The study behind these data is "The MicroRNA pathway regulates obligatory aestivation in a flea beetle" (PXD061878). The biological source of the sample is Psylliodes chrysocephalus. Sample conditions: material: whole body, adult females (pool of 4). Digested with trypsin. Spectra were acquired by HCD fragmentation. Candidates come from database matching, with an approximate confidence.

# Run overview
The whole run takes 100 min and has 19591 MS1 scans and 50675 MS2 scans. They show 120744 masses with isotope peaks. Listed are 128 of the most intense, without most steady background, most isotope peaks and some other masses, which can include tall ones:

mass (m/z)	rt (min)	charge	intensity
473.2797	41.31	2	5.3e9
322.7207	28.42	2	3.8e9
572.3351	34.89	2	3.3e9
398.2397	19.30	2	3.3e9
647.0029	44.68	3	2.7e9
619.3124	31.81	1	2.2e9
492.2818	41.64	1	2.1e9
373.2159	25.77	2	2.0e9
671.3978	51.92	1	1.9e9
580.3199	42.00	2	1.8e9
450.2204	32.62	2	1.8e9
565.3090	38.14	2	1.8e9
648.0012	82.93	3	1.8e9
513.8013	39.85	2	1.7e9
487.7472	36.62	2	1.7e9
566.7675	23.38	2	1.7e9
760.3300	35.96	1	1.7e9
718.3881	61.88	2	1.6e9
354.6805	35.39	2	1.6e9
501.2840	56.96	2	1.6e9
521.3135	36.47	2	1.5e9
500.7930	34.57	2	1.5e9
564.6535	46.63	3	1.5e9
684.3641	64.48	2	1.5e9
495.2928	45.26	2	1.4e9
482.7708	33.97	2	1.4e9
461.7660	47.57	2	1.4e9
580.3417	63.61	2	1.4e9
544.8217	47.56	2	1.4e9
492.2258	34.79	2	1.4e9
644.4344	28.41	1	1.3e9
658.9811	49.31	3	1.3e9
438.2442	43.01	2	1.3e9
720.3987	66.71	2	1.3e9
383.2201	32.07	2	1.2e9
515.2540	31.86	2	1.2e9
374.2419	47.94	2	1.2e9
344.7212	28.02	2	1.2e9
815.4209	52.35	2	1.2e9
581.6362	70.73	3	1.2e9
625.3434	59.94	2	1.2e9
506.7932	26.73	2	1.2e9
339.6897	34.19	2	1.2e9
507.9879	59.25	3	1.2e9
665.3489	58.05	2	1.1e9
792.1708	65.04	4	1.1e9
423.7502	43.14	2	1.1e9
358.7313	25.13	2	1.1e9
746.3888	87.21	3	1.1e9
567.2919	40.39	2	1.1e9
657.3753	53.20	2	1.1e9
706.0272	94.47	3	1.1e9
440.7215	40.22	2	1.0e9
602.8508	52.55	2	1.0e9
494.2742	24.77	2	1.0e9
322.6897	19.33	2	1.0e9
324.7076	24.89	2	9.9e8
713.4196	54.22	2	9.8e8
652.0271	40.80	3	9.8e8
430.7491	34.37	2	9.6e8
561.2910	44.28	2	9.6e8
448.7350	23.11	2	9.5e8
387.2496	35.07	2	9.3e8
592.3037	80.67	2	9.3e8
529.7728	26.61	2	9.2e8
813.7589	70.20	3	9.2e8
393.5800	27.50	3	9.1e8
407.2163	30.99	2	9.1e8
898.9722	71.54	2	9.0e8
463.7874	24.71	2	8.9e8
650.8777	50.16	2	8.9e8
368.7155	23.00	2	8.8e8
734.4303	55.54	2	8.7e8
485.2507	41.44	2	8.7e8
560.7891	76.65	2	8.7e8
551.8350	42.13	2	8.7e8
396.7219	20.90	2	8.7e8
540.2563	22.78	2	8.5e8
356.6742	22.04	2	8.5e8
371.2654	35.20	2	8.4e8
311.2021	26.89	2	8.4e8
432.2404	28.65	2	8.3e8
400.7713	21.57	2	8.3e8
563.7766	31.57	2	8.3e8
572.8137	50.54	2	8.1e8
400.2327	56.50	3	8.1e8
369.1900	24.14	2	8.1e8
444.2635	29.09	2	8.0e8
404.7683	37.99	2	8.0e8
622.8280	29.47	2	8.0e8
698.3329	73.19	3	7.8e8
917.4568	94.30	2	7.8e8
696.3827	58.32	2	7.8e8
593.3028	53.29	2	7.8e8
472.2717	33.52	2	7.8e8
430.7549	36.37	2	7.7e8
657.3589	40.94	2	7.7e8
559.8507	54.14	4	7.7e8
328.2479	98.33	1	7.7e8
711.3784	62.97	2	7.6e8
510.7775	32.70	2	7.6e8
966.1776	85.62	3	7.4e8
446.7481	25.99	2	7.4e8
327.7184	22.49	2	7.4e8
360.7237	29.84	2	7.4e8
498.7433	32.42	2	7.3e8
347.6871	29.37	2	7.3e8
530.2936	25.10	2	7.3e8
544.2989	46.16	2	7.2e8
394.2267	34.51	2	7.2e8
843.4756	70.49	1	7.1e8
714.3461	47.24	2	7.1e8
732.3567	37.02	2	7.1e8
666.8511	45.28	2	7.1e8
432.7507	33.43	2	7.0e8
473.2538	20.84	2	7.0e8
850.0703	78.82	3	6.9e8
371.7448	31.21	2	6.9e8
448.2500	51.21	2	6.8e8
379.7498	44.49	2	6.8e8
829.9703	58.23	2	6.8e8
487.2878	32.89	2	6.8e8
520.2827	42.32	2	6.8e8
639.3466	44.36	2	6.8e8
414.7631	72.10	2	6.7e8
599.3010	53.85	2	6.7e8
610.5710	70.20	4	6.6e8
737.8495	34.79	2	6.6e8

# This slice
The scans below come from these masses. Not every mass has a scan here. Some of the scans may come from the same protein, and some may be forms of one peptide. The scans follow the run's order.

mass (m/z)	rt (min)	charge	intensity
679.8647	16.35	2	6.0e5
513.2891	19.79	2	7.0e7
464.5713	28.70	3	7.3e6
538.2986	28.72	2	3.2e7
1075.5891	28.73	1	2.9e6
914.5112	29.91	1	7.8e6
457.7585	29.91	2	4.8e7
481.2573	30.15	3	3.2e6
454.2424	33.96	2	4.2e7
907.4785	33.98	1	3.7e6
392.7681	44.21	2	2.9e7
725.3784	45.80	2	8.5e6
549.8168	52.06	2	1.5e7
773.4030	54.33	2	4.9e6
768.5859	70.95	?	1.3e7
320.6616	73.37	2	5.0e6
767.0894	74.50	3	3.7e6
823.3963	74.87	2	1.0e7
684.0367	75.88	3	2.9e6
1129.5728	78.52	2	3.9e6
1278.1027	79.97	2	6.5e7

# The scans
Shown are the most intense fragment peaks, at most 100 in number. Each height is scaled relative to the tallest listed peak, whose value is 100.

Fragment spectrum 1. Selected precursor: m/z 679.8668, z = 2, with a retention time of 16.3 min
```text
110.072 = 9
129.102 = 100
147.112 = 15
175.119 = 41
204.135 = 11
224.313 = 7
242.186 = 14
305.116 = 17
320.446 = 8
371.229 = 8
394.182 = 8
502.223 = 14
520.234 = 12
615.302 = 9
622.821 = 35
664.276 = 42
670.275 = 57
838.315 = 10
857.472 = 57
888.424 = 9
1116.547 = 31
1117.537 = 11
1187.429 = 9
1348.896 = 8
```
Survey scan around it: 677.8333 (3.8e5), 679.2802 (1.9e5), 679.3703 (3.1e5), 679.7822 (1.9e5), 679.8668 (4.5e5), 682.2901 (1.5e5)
Labelled peaks: no assignments
Interpretation: unknown

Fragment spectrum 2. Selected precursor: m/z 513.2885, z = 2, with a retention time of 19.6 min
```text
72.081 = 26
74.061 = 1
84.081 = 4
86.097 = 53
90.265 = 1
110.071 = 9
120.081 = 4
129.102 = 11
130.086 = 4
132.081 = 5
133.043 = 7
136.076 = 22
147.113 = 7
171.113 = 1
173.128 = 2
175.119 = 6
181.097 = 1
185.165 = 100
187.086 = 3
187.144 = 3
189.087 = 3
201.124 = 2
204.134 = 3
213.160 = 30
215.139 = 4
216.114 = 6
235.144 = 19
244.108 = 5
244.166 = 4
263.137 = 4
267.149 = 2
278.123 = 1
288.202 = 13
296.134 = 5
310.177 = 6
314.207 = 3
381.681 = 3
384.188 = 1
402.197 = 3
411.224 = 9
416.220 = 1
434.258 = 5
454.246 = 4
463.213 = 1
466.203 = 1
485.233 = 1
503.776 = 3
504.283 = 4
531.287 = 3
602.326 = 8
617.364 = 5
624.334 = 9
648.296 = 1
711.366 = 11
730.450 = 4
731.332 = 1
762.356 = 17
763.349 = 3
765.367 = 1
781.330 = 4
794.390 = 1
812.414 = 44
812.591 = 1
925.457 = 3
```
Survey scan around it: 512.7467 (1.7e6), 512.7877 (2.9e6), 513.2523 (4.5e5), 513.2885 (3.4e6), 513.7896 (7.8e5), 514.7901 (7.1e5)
Labelled peaks:
147.113 → y1+
310.177 → y2+
411.224 → y3+
624.334 → y6+
711.366 → y7+
812.414 → y8+
213.160 → b2+
314.207 → b3+
129.102 → y1-H2O+
130.086 → y1-NH3+
454.246 → y9-H2O++
185.165 → a2+
503.776 → precursor-H2O++
173.128 → internal VT-CO
187.144 → internal IT-CO
189.087 → internal TS
201.124 → internal VT
215.139 → internal IT
72.081 → V immonium
74.061 → T immonium
84.081 → K-NH3 immonium
86.097 → L/I immonium
136.076 → Y immonium
Interpretation: VITSGGVTYK isolated at M+1
Assignment confidence: 80%

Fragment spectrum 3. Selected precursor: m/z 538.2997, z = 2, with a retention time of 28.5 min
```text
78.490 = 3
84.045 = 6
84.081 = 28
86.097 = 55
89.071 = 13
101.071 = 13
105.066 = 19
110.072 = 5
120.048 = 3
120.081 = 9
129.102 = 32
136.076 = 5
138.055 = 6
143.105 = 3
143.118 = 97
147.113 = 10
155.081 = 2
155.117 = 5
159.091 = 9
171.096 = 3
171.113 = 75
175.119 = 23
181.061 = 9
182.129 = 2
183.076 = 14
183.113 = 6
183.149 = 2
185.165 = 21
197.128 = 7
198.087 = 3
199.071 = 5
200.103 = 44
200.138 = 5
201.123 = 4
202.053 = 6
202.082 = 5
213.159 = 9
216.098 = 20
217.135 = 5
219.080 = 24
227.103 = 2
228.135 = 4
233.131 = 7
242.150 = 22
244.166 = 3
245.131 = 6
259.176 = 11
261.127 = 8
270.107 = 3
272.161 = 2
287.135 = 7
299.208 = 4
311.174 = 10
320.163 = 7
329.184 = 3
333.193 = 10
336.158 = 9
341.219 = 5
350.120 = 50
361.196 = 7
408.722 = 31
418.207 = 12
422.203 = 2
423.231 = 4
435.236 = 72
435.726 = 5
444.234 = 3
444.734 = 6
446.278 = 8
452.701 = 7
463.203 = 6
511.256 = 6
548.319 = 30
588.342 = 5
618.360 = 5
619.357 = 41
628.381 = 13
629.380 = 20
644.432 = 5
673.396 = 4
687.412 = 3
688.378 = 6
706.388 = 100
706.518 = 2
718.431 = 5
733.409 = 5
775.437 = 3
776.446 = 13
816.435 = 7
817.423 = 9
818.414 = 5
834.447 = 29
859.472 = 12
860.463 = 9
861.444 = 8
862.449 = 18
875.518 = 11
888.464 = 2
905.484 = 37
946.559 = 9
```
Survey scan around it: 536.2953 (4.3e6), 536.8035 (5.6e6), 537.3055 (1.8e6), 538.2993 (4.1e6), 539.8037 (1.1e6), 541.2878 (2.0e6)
Labelled peaks:
175.119 → y1+
435.236 → y3+
548.319 → y4+
619.357 → y5+
706.388 → y6+
834.447 → y7+
905.484 → y8+
171.113 → b2+
242.150 → b3+
418.207 → y3-NH3+
688.378 → y6-H2O+
816.435 → y7-H2O+
817.423 → y7-NH3+
408.722 → y7-H2O++
888.464 → y8-NH3+
444.734 → y8-NH3++
511.256 → b6-NH3+
143.118 → a2+
198.087 → internal QS-H2O
200.103 → internal AQ
216.098 → internal QS
272.161 → internal SAL
287.135 → internal AQS
84.045 → Q-NH3 immonium
86.097 → L/I immonium
101.071 → Q immonium
136.076 → Y immonium
Interpretation: GIAQSALPYR
Assignment confidence: 99%
From: Small ribosomal subunit protein uS15 (PSYICH_LOCUS7398, A0A9P0CWC8)

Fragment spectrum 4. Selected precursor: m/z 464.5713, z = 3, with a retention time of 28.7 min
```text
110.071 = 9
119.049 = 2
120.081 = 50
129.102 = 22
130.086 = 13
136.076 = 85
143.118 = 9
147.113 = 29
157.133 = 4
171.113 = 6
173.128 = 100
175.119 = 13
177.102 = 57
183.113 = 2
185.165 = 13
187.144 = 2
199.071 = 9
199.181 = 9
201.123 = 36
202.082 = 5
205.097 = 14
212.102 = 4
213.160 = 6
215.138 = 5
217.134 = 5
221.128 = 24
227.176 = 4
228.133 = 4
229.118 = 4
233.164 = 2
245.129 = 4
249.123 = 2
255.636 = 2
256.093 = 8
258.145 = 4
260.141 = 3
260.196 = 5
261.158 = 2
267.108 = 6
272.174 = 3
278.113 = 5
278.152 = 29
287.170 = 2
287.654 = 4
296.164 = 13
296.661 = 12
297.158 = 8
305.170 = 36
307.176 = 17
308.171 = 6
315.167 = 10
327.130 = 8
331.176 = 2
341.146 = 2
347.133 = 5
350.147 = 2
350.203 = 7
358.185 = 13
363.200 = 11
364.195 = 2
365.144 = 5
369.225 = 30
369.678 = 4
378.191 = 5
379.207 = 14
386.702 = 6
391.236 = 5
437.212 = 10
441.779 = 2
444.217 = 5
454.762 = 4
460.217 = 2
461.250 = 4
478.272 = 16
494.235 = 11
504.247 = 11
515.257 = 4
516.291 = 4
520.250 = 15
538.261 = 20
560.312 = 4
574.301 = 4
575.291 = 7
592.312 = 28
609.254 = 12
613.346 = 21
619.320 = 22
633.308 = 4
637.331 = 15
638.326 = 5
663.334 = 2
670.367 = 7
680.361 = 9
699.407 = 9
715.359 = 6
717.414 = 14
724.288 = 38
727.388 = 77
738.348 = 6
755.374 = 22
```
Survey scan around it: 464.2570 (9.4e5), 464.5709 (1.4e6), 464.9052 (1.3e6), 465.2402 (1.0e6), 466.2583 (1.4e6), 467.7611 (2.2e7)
Labelled peaks: no assignments
Interpretation: no reliable match

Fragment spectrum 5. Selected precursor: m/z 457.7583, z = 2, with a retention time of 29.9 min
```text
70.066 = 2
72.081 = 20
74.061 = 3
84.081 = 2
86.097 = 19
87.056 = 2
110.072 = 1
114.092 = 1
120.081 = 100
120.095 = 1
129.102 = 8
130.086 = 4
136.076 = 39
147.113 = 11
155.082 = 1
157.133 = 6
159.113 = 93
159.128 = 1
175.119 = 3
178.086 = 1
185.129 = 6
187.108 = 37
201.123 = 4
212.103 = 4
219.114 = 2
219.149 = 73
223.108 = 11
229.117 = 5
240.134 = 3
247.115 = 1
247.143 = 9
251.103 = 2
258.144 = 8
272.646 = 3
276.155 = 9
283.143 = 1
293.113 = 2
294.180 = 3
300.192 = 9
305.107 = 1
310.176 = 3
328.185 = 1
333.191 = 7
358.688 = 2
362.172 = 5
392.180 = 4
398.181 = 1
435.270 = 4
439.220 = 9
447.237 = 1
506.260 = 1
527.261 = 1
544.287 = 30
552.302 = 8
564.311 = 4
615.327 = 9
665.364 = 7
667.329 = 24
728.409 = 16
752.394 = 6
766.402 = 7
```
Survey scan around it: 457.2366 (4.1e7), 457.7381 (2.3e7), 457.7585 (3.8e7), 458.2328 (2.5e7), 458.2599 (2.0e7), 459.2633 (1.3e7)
Labelled peaks:
147.113 → y1+
333.191 → y2+
447.237 → y3+
544.287 → y4+
272.646 → y4++
615.327 → y5+
728.409 → y6+
187.108 → b2+
300.192 → b3+
129.102 → y1-H2O+
130.086 → y1-NH3+
527.261 → y4-NH3+
564.311 → b6-H2O+
159.113 → a2+
157.133 → internal LA-CO
185.129 → internal LA
212.103 → internal PN
398.181 → internal PNW
70.066 → P immonium
72.081 → V immonium
84.081 → K-NH3 immonium
86.097 → L/I immonium
87.056 → N immonium
Interpretation: SVLAPNWK
Assignment confidence: 99%
From: Small ribosomal subunit protein uS15 (PSYICH_LOCUS7398, A0A9P0CWC8)
Likely interfering peptide: FVDLYEK (2+, m/z 457.24): b2+ 247.143, y2+ 276.155, b3+ 362.172, y3+ 439.220, y4+ 552.302, y5+ 667.329, y6+ 766.402

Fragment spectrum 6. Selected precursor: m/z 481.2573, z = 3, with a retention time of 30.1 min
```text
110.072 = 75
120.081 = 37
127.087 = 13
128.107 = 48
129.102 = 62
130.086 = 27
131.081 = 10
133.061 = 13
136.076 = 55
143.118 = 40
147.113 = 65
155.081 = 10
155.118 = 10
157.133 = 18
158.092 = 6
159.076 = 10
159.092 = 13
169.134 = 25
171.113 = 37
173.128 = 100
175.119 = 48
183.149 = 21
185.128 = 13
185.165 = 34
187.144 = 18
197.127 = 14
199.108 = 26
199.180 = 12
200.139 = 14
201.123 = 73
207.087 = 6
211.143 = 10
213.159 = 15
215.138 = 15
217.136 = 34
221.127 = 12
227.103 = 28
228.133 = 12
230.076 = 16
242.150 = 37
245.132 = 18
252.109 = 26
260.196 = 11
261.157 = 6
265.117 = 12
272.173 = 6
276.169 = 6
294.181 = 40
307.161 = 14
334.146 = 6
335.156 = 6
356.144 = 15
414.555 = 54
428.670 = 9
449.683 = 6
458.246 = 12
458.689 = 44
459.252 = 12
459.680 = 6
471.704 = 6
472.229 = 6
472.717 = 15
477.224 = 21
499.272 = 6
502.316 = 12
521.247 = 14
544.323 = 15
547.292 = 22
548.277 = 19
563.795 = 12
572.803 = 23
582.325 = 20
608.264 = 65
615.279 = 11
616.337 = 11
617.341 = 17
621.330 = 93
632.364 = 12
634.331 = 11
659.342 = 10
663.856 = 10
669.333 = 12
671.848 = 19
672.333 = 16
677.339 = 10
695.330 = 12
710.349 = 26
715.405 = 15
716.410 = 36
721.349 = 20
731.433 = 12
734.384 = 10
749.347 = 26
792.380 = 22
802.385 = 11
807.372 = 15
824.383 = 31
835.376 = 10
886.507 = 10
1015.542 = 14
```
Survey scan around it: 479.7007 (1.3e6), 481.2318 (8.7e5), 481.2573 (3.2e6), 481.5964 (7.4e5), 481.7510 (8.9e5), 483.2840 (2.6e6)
Labelled peaks:
147.113 → y1+
294.181 → y2+
544.323 → y4+
659.342 → y5+
886.507 → y7+
1015.542 → y8+
572.803 → y9++
621.330 → y10++
414.555 → y10+++
671.848 → y11++
201.123 → b2+
129.102 → y1-H2O+
130.086 → y1-NH3+
276.169 → y2-H2O+
499.272 → y8-H2O++
563.795 → y9-H2O++
173.128 → a2+
356.144 → internal PEE
110.072 → H immonium
120.081 → F immonium
Interpretation: VTPEEVKDHIFK
Assignment confidence: 90%
From: Small ribosomal subunit protein uS15 (PSYICH_LOCUS7398, A0A9P0CWC8)

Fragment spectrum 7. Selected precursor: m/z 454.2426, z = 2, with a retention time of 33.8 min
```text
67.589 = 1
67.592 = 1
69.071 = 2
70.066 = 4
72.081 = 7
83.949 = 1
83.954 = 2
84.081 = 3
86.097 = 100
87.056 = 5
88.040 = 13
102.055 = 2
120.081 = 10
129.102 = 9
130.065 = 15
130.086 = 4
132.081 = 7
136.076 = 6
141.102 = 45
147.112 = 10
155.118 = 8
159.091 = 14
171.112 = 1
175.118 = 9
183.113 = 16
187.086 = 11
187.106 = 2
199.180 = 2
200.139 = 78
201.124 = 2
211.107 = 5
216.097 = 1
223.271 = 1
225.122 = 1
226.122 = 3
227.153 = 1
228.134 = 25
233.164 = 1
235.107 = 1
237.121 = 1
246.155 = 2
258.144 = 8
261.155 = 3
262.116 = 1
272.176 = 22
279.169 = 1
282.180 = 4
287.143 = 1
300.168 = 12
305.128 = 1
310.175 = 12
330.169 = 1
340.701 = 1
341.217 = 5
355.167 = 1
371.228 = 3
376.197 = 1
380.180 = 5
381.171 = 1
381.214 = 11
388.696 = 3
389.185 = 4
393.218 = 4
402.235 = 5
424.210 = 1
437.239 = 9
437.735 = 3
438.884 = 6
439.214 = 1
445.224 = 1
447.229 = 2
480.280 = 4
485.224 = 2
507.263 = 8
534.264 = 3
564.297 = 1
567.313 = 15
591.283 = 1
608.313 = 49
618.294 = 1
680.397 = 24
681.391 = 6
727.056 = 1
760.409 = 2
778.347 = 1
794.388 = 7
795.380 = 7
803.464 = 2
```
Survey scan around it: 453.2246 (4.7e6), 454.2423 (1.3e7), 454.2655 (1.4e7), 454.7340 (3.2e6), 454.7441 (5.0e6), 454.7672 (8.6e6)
Labelled peaks:
175.118 → y1+
246.155 → y2+
393.218 → y3+
507.263 → y4+
608.313 → y5+
794.388 → y6+
300.168 → b2+
376.197 → y3-NH3+
591.283 → y5-NH3+
388.696 → y6-H2O++
389.185 → y6-NH3++
272.176 → a2+
86.097 → L/I immonium
87.056 → N immonium
120.081 → F immonium
159.091 → W immonium
Interpretation: LWTNFAR
Assignment confidence: 99%
From: Carboxylic ester hydrolase (PSYICH_LOCUS9872, A0A9P0D123)

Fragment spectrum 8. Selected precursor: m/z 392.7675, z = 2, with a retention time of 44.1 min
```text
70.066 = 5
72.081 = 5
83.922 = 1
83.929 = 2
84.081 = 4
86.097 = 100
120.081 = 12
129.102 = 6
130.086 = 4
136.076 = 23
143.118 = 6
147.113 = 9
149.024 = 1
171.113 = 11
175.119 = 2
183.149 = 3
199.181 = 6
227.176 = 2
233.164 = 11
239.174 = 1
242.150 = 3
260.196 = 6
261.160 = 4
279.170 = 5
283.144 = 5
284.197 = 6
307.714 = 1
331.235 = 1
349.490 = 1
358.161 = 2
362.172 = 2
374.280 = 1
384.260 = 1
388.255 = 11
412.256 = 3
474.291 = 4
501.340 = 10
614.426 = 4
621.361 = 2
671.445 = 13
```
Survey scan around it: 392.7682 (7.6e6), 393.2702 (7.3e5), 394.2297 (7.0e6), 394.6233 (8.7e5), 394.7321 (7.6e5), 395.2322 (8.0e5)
Labelled peaks:
147.113 → y1+
260.196 → y2+
331.235 → y3+
388.255 → y4+
501.340 → y5+
614.426 → y6+
307.714 → y6++
671.445 → y7+
171.113 → b2+
284.197 → b3+
129.102 → y1-H2O+
130.086 → y1-NH3+
143.118 → a2+
199.181 → internal LL-CO
227.176 → internal LL
242.150 → internal LGA
84.081 → K-NH3 immonium
86.097 → L/I immonium
Interpretation: LGLLGALK
Assignment confidence: 99%
From: Carboxylic ester hydrolase (PSYICH_LOCUS9872, A0A9P0D123)

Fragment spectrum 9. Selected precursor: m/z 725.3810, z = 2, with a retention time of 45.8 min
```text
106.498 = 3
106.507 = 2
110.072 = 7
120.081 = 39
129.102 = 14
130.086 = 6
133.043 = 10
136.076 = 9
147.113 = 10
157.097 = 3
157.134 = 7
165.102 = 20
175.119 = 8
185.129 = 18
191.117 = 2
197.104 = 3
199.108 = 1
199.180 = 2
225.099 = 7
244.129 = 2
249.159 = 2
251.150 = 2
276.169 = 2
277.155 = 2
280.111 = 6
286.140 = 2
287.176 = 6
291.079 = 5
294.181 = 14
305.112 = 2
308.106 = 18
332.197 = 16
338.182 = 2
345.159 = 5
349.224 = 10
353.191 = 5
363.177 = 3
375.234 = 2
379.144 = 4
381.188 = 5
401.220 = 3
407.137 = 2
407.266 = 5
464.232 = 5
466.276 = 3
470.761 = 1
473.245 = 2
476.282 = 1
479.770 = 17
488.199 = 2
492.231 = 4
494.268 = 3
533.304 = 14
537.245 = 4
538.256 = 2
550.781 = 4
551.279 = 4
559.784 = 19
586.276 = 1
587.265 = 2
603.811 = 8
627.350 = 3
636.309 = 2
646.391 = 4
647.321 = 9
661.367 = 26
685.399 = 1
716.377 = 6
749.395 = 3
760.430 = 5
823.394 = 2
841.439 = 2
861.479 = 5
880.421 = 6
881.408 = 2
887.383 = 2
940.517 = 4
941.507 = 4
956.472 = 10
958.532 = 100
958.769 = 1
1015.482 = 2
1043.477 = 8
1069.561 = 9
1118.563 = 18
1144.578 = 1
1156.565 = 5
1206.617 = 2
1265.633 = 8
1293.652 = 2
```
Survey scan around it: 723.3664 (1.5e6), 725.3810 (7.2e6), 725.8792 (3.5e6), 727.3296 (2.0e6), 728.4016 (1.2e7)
Labelled peaks:
147.113 → y1+
294.181 → y2+
407.266 → y3+
627.350 → y5+
841.439 → y7+
956.472 → y8+
1069.561 → y9+
1206.617 → y10+
603.811 → y10++
1293.652 → y11+
647.321 → y11++
157.097 → b2+
244.129 → b3+
381.188 → b4+
494.268 → b5+
823.394 → b8+
880.421 → b9+
1043.477 → b10+
1156.565 → b11+
130.086 → y1-NH3+
276.169 → y2-H2O+
277.155 → y2-NH3+
363.177 → b4-H2O+
129.102 → a2+
353.191 → a4+
466.276 → a5+
1015.482 → a10+
338.182 → internal SHL
110.072 → H immonium
120.081 → F immonium
136.076 → Y immonium
Interpretation: GVSHLDDVGYLFK
Assignment confidence: 90%
From: Carboxylic ester hydrolase (PSYICH_LOCUS9872, A0A9P0D123)

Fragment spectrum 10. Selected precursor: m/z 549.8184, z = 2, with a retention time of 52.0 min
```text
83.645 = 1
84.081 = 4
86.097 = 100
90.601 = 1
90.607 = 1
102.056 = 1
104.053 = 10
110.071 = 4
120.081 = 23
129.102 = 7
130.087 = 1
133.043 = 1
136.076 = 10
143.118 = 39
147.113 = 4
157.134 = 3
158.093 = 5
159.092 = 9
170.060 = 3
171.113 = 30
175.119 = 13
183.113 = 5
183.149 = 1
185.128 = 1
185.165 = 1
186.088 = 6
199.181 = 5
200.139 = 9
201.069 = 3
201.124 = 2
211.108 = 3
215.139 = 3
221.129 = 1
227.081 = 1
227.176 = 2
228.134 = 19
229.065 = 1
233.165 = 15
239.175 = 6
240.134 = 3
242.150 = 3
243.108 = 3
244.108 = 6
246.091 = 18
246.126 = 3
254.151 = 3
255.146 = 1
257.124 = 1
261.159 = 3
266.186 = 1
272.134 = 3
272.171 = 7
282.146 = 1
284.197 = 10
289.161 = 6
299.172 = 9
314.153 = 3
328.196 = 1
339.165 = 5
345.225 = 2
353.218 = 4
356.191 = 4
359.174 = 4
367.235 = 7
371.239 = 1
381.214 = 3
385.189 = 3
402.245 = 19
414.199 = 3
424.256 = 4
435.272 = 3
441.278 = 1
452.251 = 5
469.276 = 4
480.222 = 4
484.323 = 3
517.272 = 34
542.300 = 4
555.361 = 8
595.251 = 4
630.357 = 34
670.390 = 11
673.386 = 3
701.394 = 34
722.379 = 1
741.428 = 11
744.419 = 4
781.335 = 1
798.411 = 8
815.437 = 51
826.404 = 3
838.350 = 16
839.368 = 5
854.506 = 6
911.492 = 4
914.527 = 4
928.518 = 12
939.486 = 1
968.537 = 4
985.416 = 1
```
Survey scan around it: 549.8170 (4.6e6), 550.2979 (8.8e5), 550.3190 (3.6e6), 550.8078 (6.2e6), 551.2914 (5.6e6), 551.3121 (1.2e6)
Labelled peaks:
175.119 → y1+
289.161 → y2+
402.245 → y3+
517.272 → y4+
630.357 → y5+
701.394 → y6+
815.437 → y7+
928.518 → y8+
171.113 → b2+
284.197 → b3+
469.276 → b5+
158.093 → y1-NH3+
272.134 → y2-NH3+
798.411 → y7-NH3+
911.492 → y8-NH3+
266.186 → b3-H2O+
381.214 → b4-NH3+
452.251 → b5-NH3+
143.118 → a2+
441.278 → a5+
157.134 → internal AL-CO
185.128 → internal AL
186.088 → internal NA
199.181 → internal LL-CO
200.139 → internal LN-CO
227.176 → internal LL
228.134 → internal LN
299.172 → internal LNA
414.199 → internal NALD
86.097 → L/I immonium
Interpretation: GLLNALDINR
Assignment confidence: 99%
From: Ornithine aminotransferase (PSYICH_LOCUS10401, A0A9P0CVX1)
Likely interfering peptide: LFGWDSSMR (2+, m/z 549.76): b2+ 261.159, y4+ 480.222, y5+ 595.251, y7+ 838.350, y8+ 985.416

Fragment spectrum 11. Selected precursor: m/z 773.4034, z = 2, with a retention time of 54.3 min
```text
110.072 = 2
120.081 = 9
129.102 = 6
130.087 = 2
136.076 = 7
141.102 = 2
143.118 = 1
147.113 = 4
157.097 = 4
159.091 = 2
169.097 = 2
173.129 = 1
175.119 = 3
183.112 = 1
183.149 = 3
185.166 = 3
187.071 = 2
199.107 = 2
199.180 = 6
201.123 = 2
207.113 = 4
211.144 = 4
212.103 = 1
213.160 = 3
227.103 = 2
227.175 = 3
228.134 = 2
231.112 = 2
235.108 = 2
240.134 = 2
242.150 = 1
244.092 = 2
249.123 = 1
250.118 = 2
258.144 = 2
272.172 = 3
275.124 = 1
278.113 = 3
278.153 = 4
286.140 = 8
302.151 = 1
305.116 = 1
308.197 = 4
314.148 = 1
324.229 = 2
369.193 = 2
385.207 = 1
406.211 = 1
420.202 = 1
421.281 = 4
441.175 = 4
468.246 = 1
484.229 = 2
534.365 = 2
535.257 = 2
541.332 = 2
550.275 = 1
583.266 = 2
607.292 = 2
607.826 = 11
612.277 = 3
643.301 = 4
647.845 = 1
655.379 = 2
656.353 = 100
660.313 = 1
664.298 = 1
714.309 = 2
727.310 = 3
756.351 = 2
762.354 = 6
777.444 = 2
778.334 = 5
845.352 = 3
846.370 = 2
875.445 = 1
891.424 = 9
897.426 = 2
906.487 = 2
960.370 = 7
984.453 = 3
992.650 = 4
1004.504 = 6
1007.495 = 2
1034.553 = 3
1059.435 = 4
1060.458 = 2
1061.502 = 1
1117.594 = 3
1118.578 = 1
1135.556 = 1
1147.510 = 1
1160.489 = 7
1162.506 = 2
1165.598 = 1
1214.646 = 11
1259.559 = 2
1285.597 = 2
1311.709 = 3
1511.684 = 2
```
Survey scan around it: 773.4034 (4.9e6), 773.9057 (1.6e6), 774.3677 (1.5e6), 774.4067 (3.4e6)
Labelled peaks:
147.113 → y1+
278.153 → y2+
406.211 → y3+
535.257 → y4+
664.298 → y5+
778.334 → y6+
891.424 → y7+
1004.504 → y8+
1117.594 → y9+
1214.646 → y10+
607.826 → y10++
1311.709 → y11+
656.353 → y11++
235.108 → b2+
655.379 → b6+
129.102 → y1-H2O+
130.087 → y1-NH3+
647.845 → y11-NH3++
314.148 → b3-H2O+
207.113 → a2+
183.149 → internal PL-CO
199.180 → internal LI-CO
211.144 → internal PL
227.175 → internal LI
228.134 → internal IN
244.092 → internal NE
308.197 → internal PPL
324.229 → internal PLI
421.281 → internal PPLI
534.365 → internal PPLII
120.081 → F immonium
Interpretation: FSPPLIINEEQMK
Assignment confidence: 99%
From: Ornithine aminotransferase (PSYICH_LOCUS10401, A0A9P0CVX1)

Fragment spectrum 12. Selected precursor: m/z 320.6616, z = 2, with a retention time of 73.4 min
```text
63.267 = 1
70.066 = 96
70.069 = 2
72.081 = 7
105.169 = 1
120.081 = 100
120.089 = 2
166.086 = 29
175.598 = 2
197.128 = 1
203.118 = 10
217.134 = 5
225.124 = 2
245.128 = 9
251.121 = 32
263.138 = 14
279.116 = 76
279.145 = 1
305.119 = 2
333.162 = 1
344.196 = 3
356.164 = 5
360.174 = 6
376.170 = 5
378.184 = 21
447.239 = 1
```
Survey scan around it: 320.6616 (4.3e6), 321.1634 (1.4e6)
Labelled peaks: no assignments
Interpretation: unassigned

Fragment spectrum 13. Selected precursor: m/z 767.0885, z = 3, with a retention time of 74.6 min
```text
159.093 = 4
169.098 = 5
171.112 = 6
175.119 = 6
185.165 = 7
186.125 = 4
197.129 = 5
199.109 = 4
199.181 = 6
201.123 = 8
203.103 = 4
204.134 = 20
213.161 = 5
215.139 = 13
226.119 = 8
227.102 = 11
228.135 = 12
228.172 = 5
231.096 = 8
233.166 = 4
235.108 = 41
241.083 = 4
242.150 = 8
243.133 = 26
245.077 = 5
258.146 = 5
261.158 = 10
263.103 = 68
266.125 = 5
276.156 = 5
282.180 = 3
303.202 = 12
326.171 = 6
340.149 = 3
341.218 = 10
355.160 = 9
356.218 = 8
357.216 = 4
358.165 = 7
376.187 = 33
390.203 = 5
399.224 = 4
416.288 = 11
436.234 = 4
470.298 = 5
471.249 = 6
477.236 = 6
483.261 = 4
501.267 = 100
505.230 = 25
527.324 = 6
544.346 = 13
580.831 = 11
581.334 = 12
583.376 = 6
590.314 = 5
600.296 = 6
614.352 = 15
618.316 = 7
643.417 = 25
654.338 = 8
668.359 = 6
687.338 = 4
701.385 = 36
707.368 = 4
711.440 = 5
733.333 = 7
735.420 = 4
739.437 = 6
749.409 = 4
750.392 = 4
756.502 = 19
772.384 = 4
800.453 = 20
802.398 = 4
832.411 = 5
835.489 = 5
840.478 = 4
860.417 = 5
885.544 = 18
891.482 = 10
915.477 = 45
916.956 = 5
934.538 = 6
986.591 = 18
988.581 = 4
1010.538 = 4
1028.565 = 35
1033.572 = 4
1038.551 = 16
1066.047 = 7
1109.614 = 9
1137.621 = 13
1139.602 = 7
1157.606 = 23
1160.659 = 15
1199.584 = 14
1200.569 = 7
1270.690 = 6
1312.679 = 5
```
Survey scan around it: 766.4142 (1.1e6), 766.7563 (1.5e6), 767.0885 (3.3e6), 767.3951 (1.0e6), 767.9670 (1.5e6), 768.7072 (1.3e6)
Labelled peaks: no assignments
Interpretation: no peptide assigned

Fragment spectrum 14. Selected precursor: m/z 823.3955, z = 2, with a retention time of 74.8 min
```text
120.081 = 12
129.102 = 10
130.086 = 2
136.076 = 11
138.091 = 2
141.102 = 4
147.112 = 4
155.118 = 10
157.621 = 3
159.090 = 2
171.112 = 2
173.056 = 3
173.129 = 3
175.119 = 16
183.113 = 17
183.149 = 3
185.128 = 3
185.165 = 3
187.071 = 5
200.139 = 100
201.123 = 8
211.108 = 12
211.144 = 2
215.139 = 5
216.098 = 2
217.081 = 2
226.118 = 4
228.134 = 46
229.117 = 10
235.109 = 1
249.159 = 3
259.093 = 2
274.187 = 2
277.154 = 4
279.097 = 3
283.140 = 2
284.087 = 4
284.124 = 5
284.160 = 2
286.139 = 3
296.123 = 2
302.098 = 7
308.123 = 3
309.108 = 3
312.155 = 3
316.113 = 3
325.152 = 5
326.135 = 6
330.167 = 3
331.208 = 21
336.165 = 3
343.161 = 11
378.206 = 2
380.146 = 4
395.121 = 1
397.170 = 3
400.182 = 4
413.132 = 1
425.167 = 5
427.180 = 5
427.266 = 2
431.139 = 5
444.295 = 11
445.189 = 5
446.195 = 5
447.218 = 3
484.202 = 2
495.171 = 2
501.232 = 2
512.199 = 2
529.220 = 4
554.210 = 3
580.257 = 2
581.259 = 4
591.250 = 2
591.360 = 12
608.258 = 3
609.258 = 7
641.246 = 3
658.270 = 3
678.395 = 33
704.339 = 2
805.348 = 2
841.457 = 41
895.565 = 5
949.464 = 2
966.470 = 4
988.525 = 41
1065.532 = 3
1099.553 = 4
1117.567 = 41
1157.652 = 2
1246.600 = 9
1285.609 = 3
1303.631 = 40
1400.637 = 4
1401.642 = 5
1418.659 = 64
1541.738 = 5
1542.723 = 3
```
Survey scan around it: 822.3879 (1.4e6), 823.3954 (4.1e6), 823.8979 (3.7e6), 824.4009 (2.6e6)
Labelled peaks:
175.119 → y1+
274.187 → y2+
331.208 → y3+
444.295 → y4+
591.360 → y5+
678.395 → y6+
841.457 → y7+
988.525 → y8+
1117.567 → y9+
1246.600 → y10+
1303.631 → y11+
1418.659 → y12+
228.134 → b2+
343.161 → b3+
400.182 → b4+
529.220 → b5+
658.270 → b6+
427.266 → y4-NH3+
1099.553 → y9-H2O+
1285.609 → y11-H2O+
1400.637 → y12-H2O+
1401.642 → y12-NH3+
211.108 → b2-NH3+
325.152 → b3-H2O+
326.135 → b3-NH3+
512.199 → b5-NH3+
641.246 → b6-NH3+
200.139 → a2+
501.232 → a5+
171.112 → internal LG
173.056 → internal DG
187.071 → internal GE
201.123 → internal LD-CO
229.117 → internal LD
235.109 → internal SF
259.093 → internal EE
284.087 → internal DGE-H2O
286.139 → internal LDG
302.098 → internal DGE
316.113 → internal GEE
431.139 → internal DGEE
120.081 → F immonium
136.076 → Y immonium
Interpretation: NLDGEEFYSFLGVR
Assignment confidence: 99%
From: Carboxylic ester hydrolase (PSYICH_LOCUS9872, A0A9P0D123)

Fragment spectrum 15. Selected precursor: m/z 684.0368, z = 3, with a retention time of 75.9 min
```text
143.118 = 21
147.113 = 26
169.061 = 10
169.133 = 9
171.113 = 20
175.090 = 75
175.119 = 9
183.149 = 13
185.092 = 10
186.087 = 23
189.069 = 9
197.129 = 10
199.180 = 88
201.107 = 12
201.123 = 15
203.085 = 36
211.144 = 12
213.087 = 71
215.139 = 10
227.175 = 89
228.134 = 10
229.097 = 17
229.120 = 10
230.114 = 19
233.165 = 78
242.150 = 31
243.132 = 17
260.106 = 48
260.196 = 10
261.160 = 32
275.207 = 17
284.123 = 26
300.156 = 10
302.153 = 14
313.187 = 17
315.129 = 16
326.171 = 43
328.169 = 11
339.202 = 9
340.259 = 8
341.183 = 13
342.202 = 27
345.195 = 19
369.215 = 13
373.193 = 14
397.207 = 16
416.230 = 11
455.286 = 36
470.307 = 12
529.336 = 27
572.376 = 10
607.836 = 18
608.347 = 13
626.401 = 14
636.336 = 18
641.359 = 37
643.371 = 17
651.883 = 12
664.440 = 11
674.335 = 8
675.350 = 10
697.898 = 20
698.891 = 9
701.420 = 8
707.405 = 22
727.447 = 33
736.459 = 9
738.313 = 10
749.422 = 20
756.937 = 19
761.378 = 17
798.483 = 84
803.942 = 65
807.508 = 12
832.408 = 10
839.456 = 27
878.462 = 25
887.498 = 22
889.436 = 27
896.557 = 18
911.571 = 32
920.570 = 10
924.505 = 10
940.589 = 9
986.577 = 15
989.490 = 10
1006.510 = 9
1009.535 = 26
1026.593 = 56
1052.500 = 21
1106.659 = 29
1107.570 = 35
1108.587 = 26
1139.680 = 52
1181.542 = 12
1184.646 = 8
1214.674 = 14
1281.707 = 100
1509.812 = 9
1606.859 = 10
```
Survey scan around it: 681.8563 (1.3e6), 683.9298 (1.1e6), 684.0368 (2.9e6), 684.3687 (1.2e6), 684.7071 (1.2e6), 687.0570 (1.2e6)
Labelled peaks:
147.113 → y1+
275.207 → y2+
664.440 → y5+
940.589 → y7+
1184.646 → y9+
1281.707 → y10+
641.359 → y10++
697.898 → y11++
1509.812 → y12+
1606.859 → y13+
803.942 → y13++
839.456 → y14++
924.505 → y16++
203.085 → b2+
260.106 → b3+
373.193 → b4+
887.498 → y15-NH3++
175.090 → a2+
345.195 → a4+
242.150 → internal GLA
284.123 → internal APD
302.153 → internal MGL
326.171 → internal PDL
339.202 → internal GLAP
397.207 → internal LAPD
Interpretation: AMGLAPDLPEDLYYLIKK
Assignment confidence: 99%
From: Small ribosomal subunit protein uS15 (PSYICH_LOCUS7398, A0A9P0CWC8)

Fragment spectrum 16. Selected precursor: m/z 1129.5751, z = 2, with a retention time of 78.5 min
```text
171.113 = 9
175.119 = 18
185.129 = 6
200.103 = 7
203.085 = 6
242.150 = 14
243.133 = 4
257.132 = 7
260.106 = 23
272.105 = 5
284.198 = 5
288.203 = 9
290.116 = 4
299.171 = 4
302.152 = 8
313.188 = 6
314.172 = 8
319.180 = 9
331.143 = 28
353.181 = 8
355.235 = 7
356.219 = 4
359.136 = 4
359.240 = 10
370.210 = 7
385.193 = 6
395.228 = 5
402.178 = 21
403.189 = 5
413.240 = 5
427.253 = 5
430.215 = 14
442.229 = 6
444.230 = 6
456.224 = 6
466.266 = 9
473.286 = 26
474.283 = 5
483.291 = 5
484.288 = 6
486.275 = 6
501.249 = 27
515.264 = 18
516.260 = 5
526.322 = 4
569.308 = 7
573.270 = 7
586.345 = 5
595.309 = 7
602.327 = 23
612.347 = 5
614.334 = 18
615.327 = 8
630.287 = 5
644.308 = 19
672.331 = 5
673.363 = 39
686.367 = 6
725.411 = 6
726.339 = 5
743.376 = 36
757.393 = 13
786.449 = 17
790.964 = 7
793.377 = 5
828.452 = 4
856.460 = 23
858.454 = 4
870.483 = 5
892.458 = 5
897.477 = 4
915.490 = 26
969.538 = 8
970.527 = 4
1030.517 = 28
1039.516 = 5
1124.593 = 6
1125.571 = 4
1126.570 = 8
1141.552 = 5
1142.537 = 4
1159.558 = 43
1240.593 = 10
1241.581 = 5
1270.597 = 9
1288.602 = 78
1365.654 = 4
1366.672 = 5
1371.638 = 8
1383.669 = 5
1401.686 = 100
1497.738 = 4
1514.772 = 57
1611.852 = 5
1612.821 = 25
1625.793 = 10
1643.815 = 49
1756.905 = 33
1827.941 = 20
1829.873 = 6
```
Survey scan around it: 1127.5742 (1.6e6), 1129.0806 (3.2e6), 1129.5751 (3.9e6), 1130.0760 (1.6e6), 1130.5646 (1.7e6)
Labelled peaks:
175.119 → y1+
288.203 → y2+
359.240 → y3+
473.286 → y4+
602.327 → y5+
673.363 → y6+
786.449 → y7+
915.490 → y8+
1030.517 → y9+
1159.558 → y10+
1288.602 → y11+
1401.686 → y12+
1514.772 → y13+
1643.815 → y14+
1756.905 → y15+
1827.941 → y16+
171.113 → b2+
302.152 → b3+
430.215 → b4+
501.249 → b5+
614.334 → b6+
743.376 → b7+
856.460 → b8+
969.538 → b9+
897.477 → y8-H2O+
1141.552 → y10-H2O+
1142.537 → y10-NH3+
1270.597 → y11-H2O+
1383.669 → y12-H2O+
1497.738 → y13-NH3+
1625.793 → y14-H2O+
185.129 → internal AL
200.103 → internal QA
203.085 → internal AM
243.133 → internal LE
260.106 → internal MQ
299.171 → internal NAL
313.188 → internal QAL
314.172 → internal ALE
331.143 → internal AMQ
356.219 → internal LEI
402.178 → internal AMQA
427.253 → internal ALEI
442.229 → internal QALE
444.230 → internal MQAL
Interpretation: VAMQALEILEEDELAENALR isolated at M+1
Assignment confidence: 99%
From: Ornithine aminotransferase (PSYICH_LOCUS10401, A0A9P0CVX1)

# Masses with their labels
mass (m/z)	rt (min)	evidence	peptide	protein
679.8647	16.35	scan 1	unlabelled	-
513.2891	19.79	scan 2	VITSGGVTYK isolated at M+1 (uncertain)	-
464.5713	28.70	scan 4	unlabelled	-
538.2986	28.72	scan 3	GIAQSALPYR	Small ribosomal subunit protein uS15 (A0A9P0CWC8)
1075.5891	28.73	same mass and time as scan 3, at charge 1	GIAQSALPYR	Small ribosomal subunit protein uS15 (A0A9P0CWC8)
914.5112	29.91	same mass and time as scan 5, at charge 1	SVLAPNWK	Small ribosomal subunit protein uS15 (A0A9P0CWC8)
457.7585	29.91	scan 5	SVLAPNWK	Small ribosomal subunit protein uS15 (A0A9P0CWC8)
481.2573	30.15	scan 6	VTPEEVKDHIFK	Small ribosomal subunit protein uS15 (A0A9P0CWC8)
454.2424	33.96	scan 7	LWTNFAR	Carboxylic ester hydrolase (A0A9P0D123)
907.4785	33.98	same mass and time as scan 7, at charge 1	LWTNFAR	Carboxylic ester hydrolase (A0A9P0D123)
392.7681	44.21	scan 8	LGLLGALK	Carboxylic ester hydrolase (A0A9P0D123)
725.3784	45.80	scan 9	GVSHLDDVGYLFK	Carboxylic ester hydrolase (A0A9P0D123)
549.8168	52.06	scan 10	GLLNALDINR	Ornithine aminotransferase (A0A9P0CVX1)
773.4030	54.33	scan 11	FSPPLIINEEQMK	Ornithine aminotransferase (A0A9P0CVX1)
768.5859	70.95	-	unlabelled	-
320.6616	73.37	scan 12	unlabelled	-
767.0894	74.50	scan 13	unlabelled	-
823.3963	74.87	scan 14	NLDGEEFYSFLGVR	Carboxylic ester hydrolase (A0A9P0D123)
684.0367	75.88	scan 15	AMGLAPDLPEDLYYLIKK	Small ribosomal subunit protein uS15 (A0A9P0CWC8)
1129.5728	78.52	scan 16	VAMQALEILEEDELAENALR isolated at M+1	Ornithine aminotransferase (A0A9P0CVX1)
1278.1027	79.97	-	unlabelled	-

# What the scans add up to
- Scans 3, 5, 6 and 15: 4 peptides of Small ribosomal subunit protein uS15 (PSYICH_LOCUS7398, A0A9P0CWC8). These scans cover residues 10-19, 28-39, 77-94 and 133-140 of its 151 residues.
- Scans 7, 8, 9 and 14: 4 peptides of Carboxylic ester hydrolase (PSYICH_LOCUS9872, A0A9P0D123). These scans cover residues 20-33, 143-150, 425-437 and 459-465 of its 525 residues.
- Scans 10, 11 and 16: 3 peptides of Ornithine aminotransferase (PSYICH_LOCUS10401, A0A9P0CVX1). These scans cover residues 136-155, 182-191 and 220-232 of its 250 residues.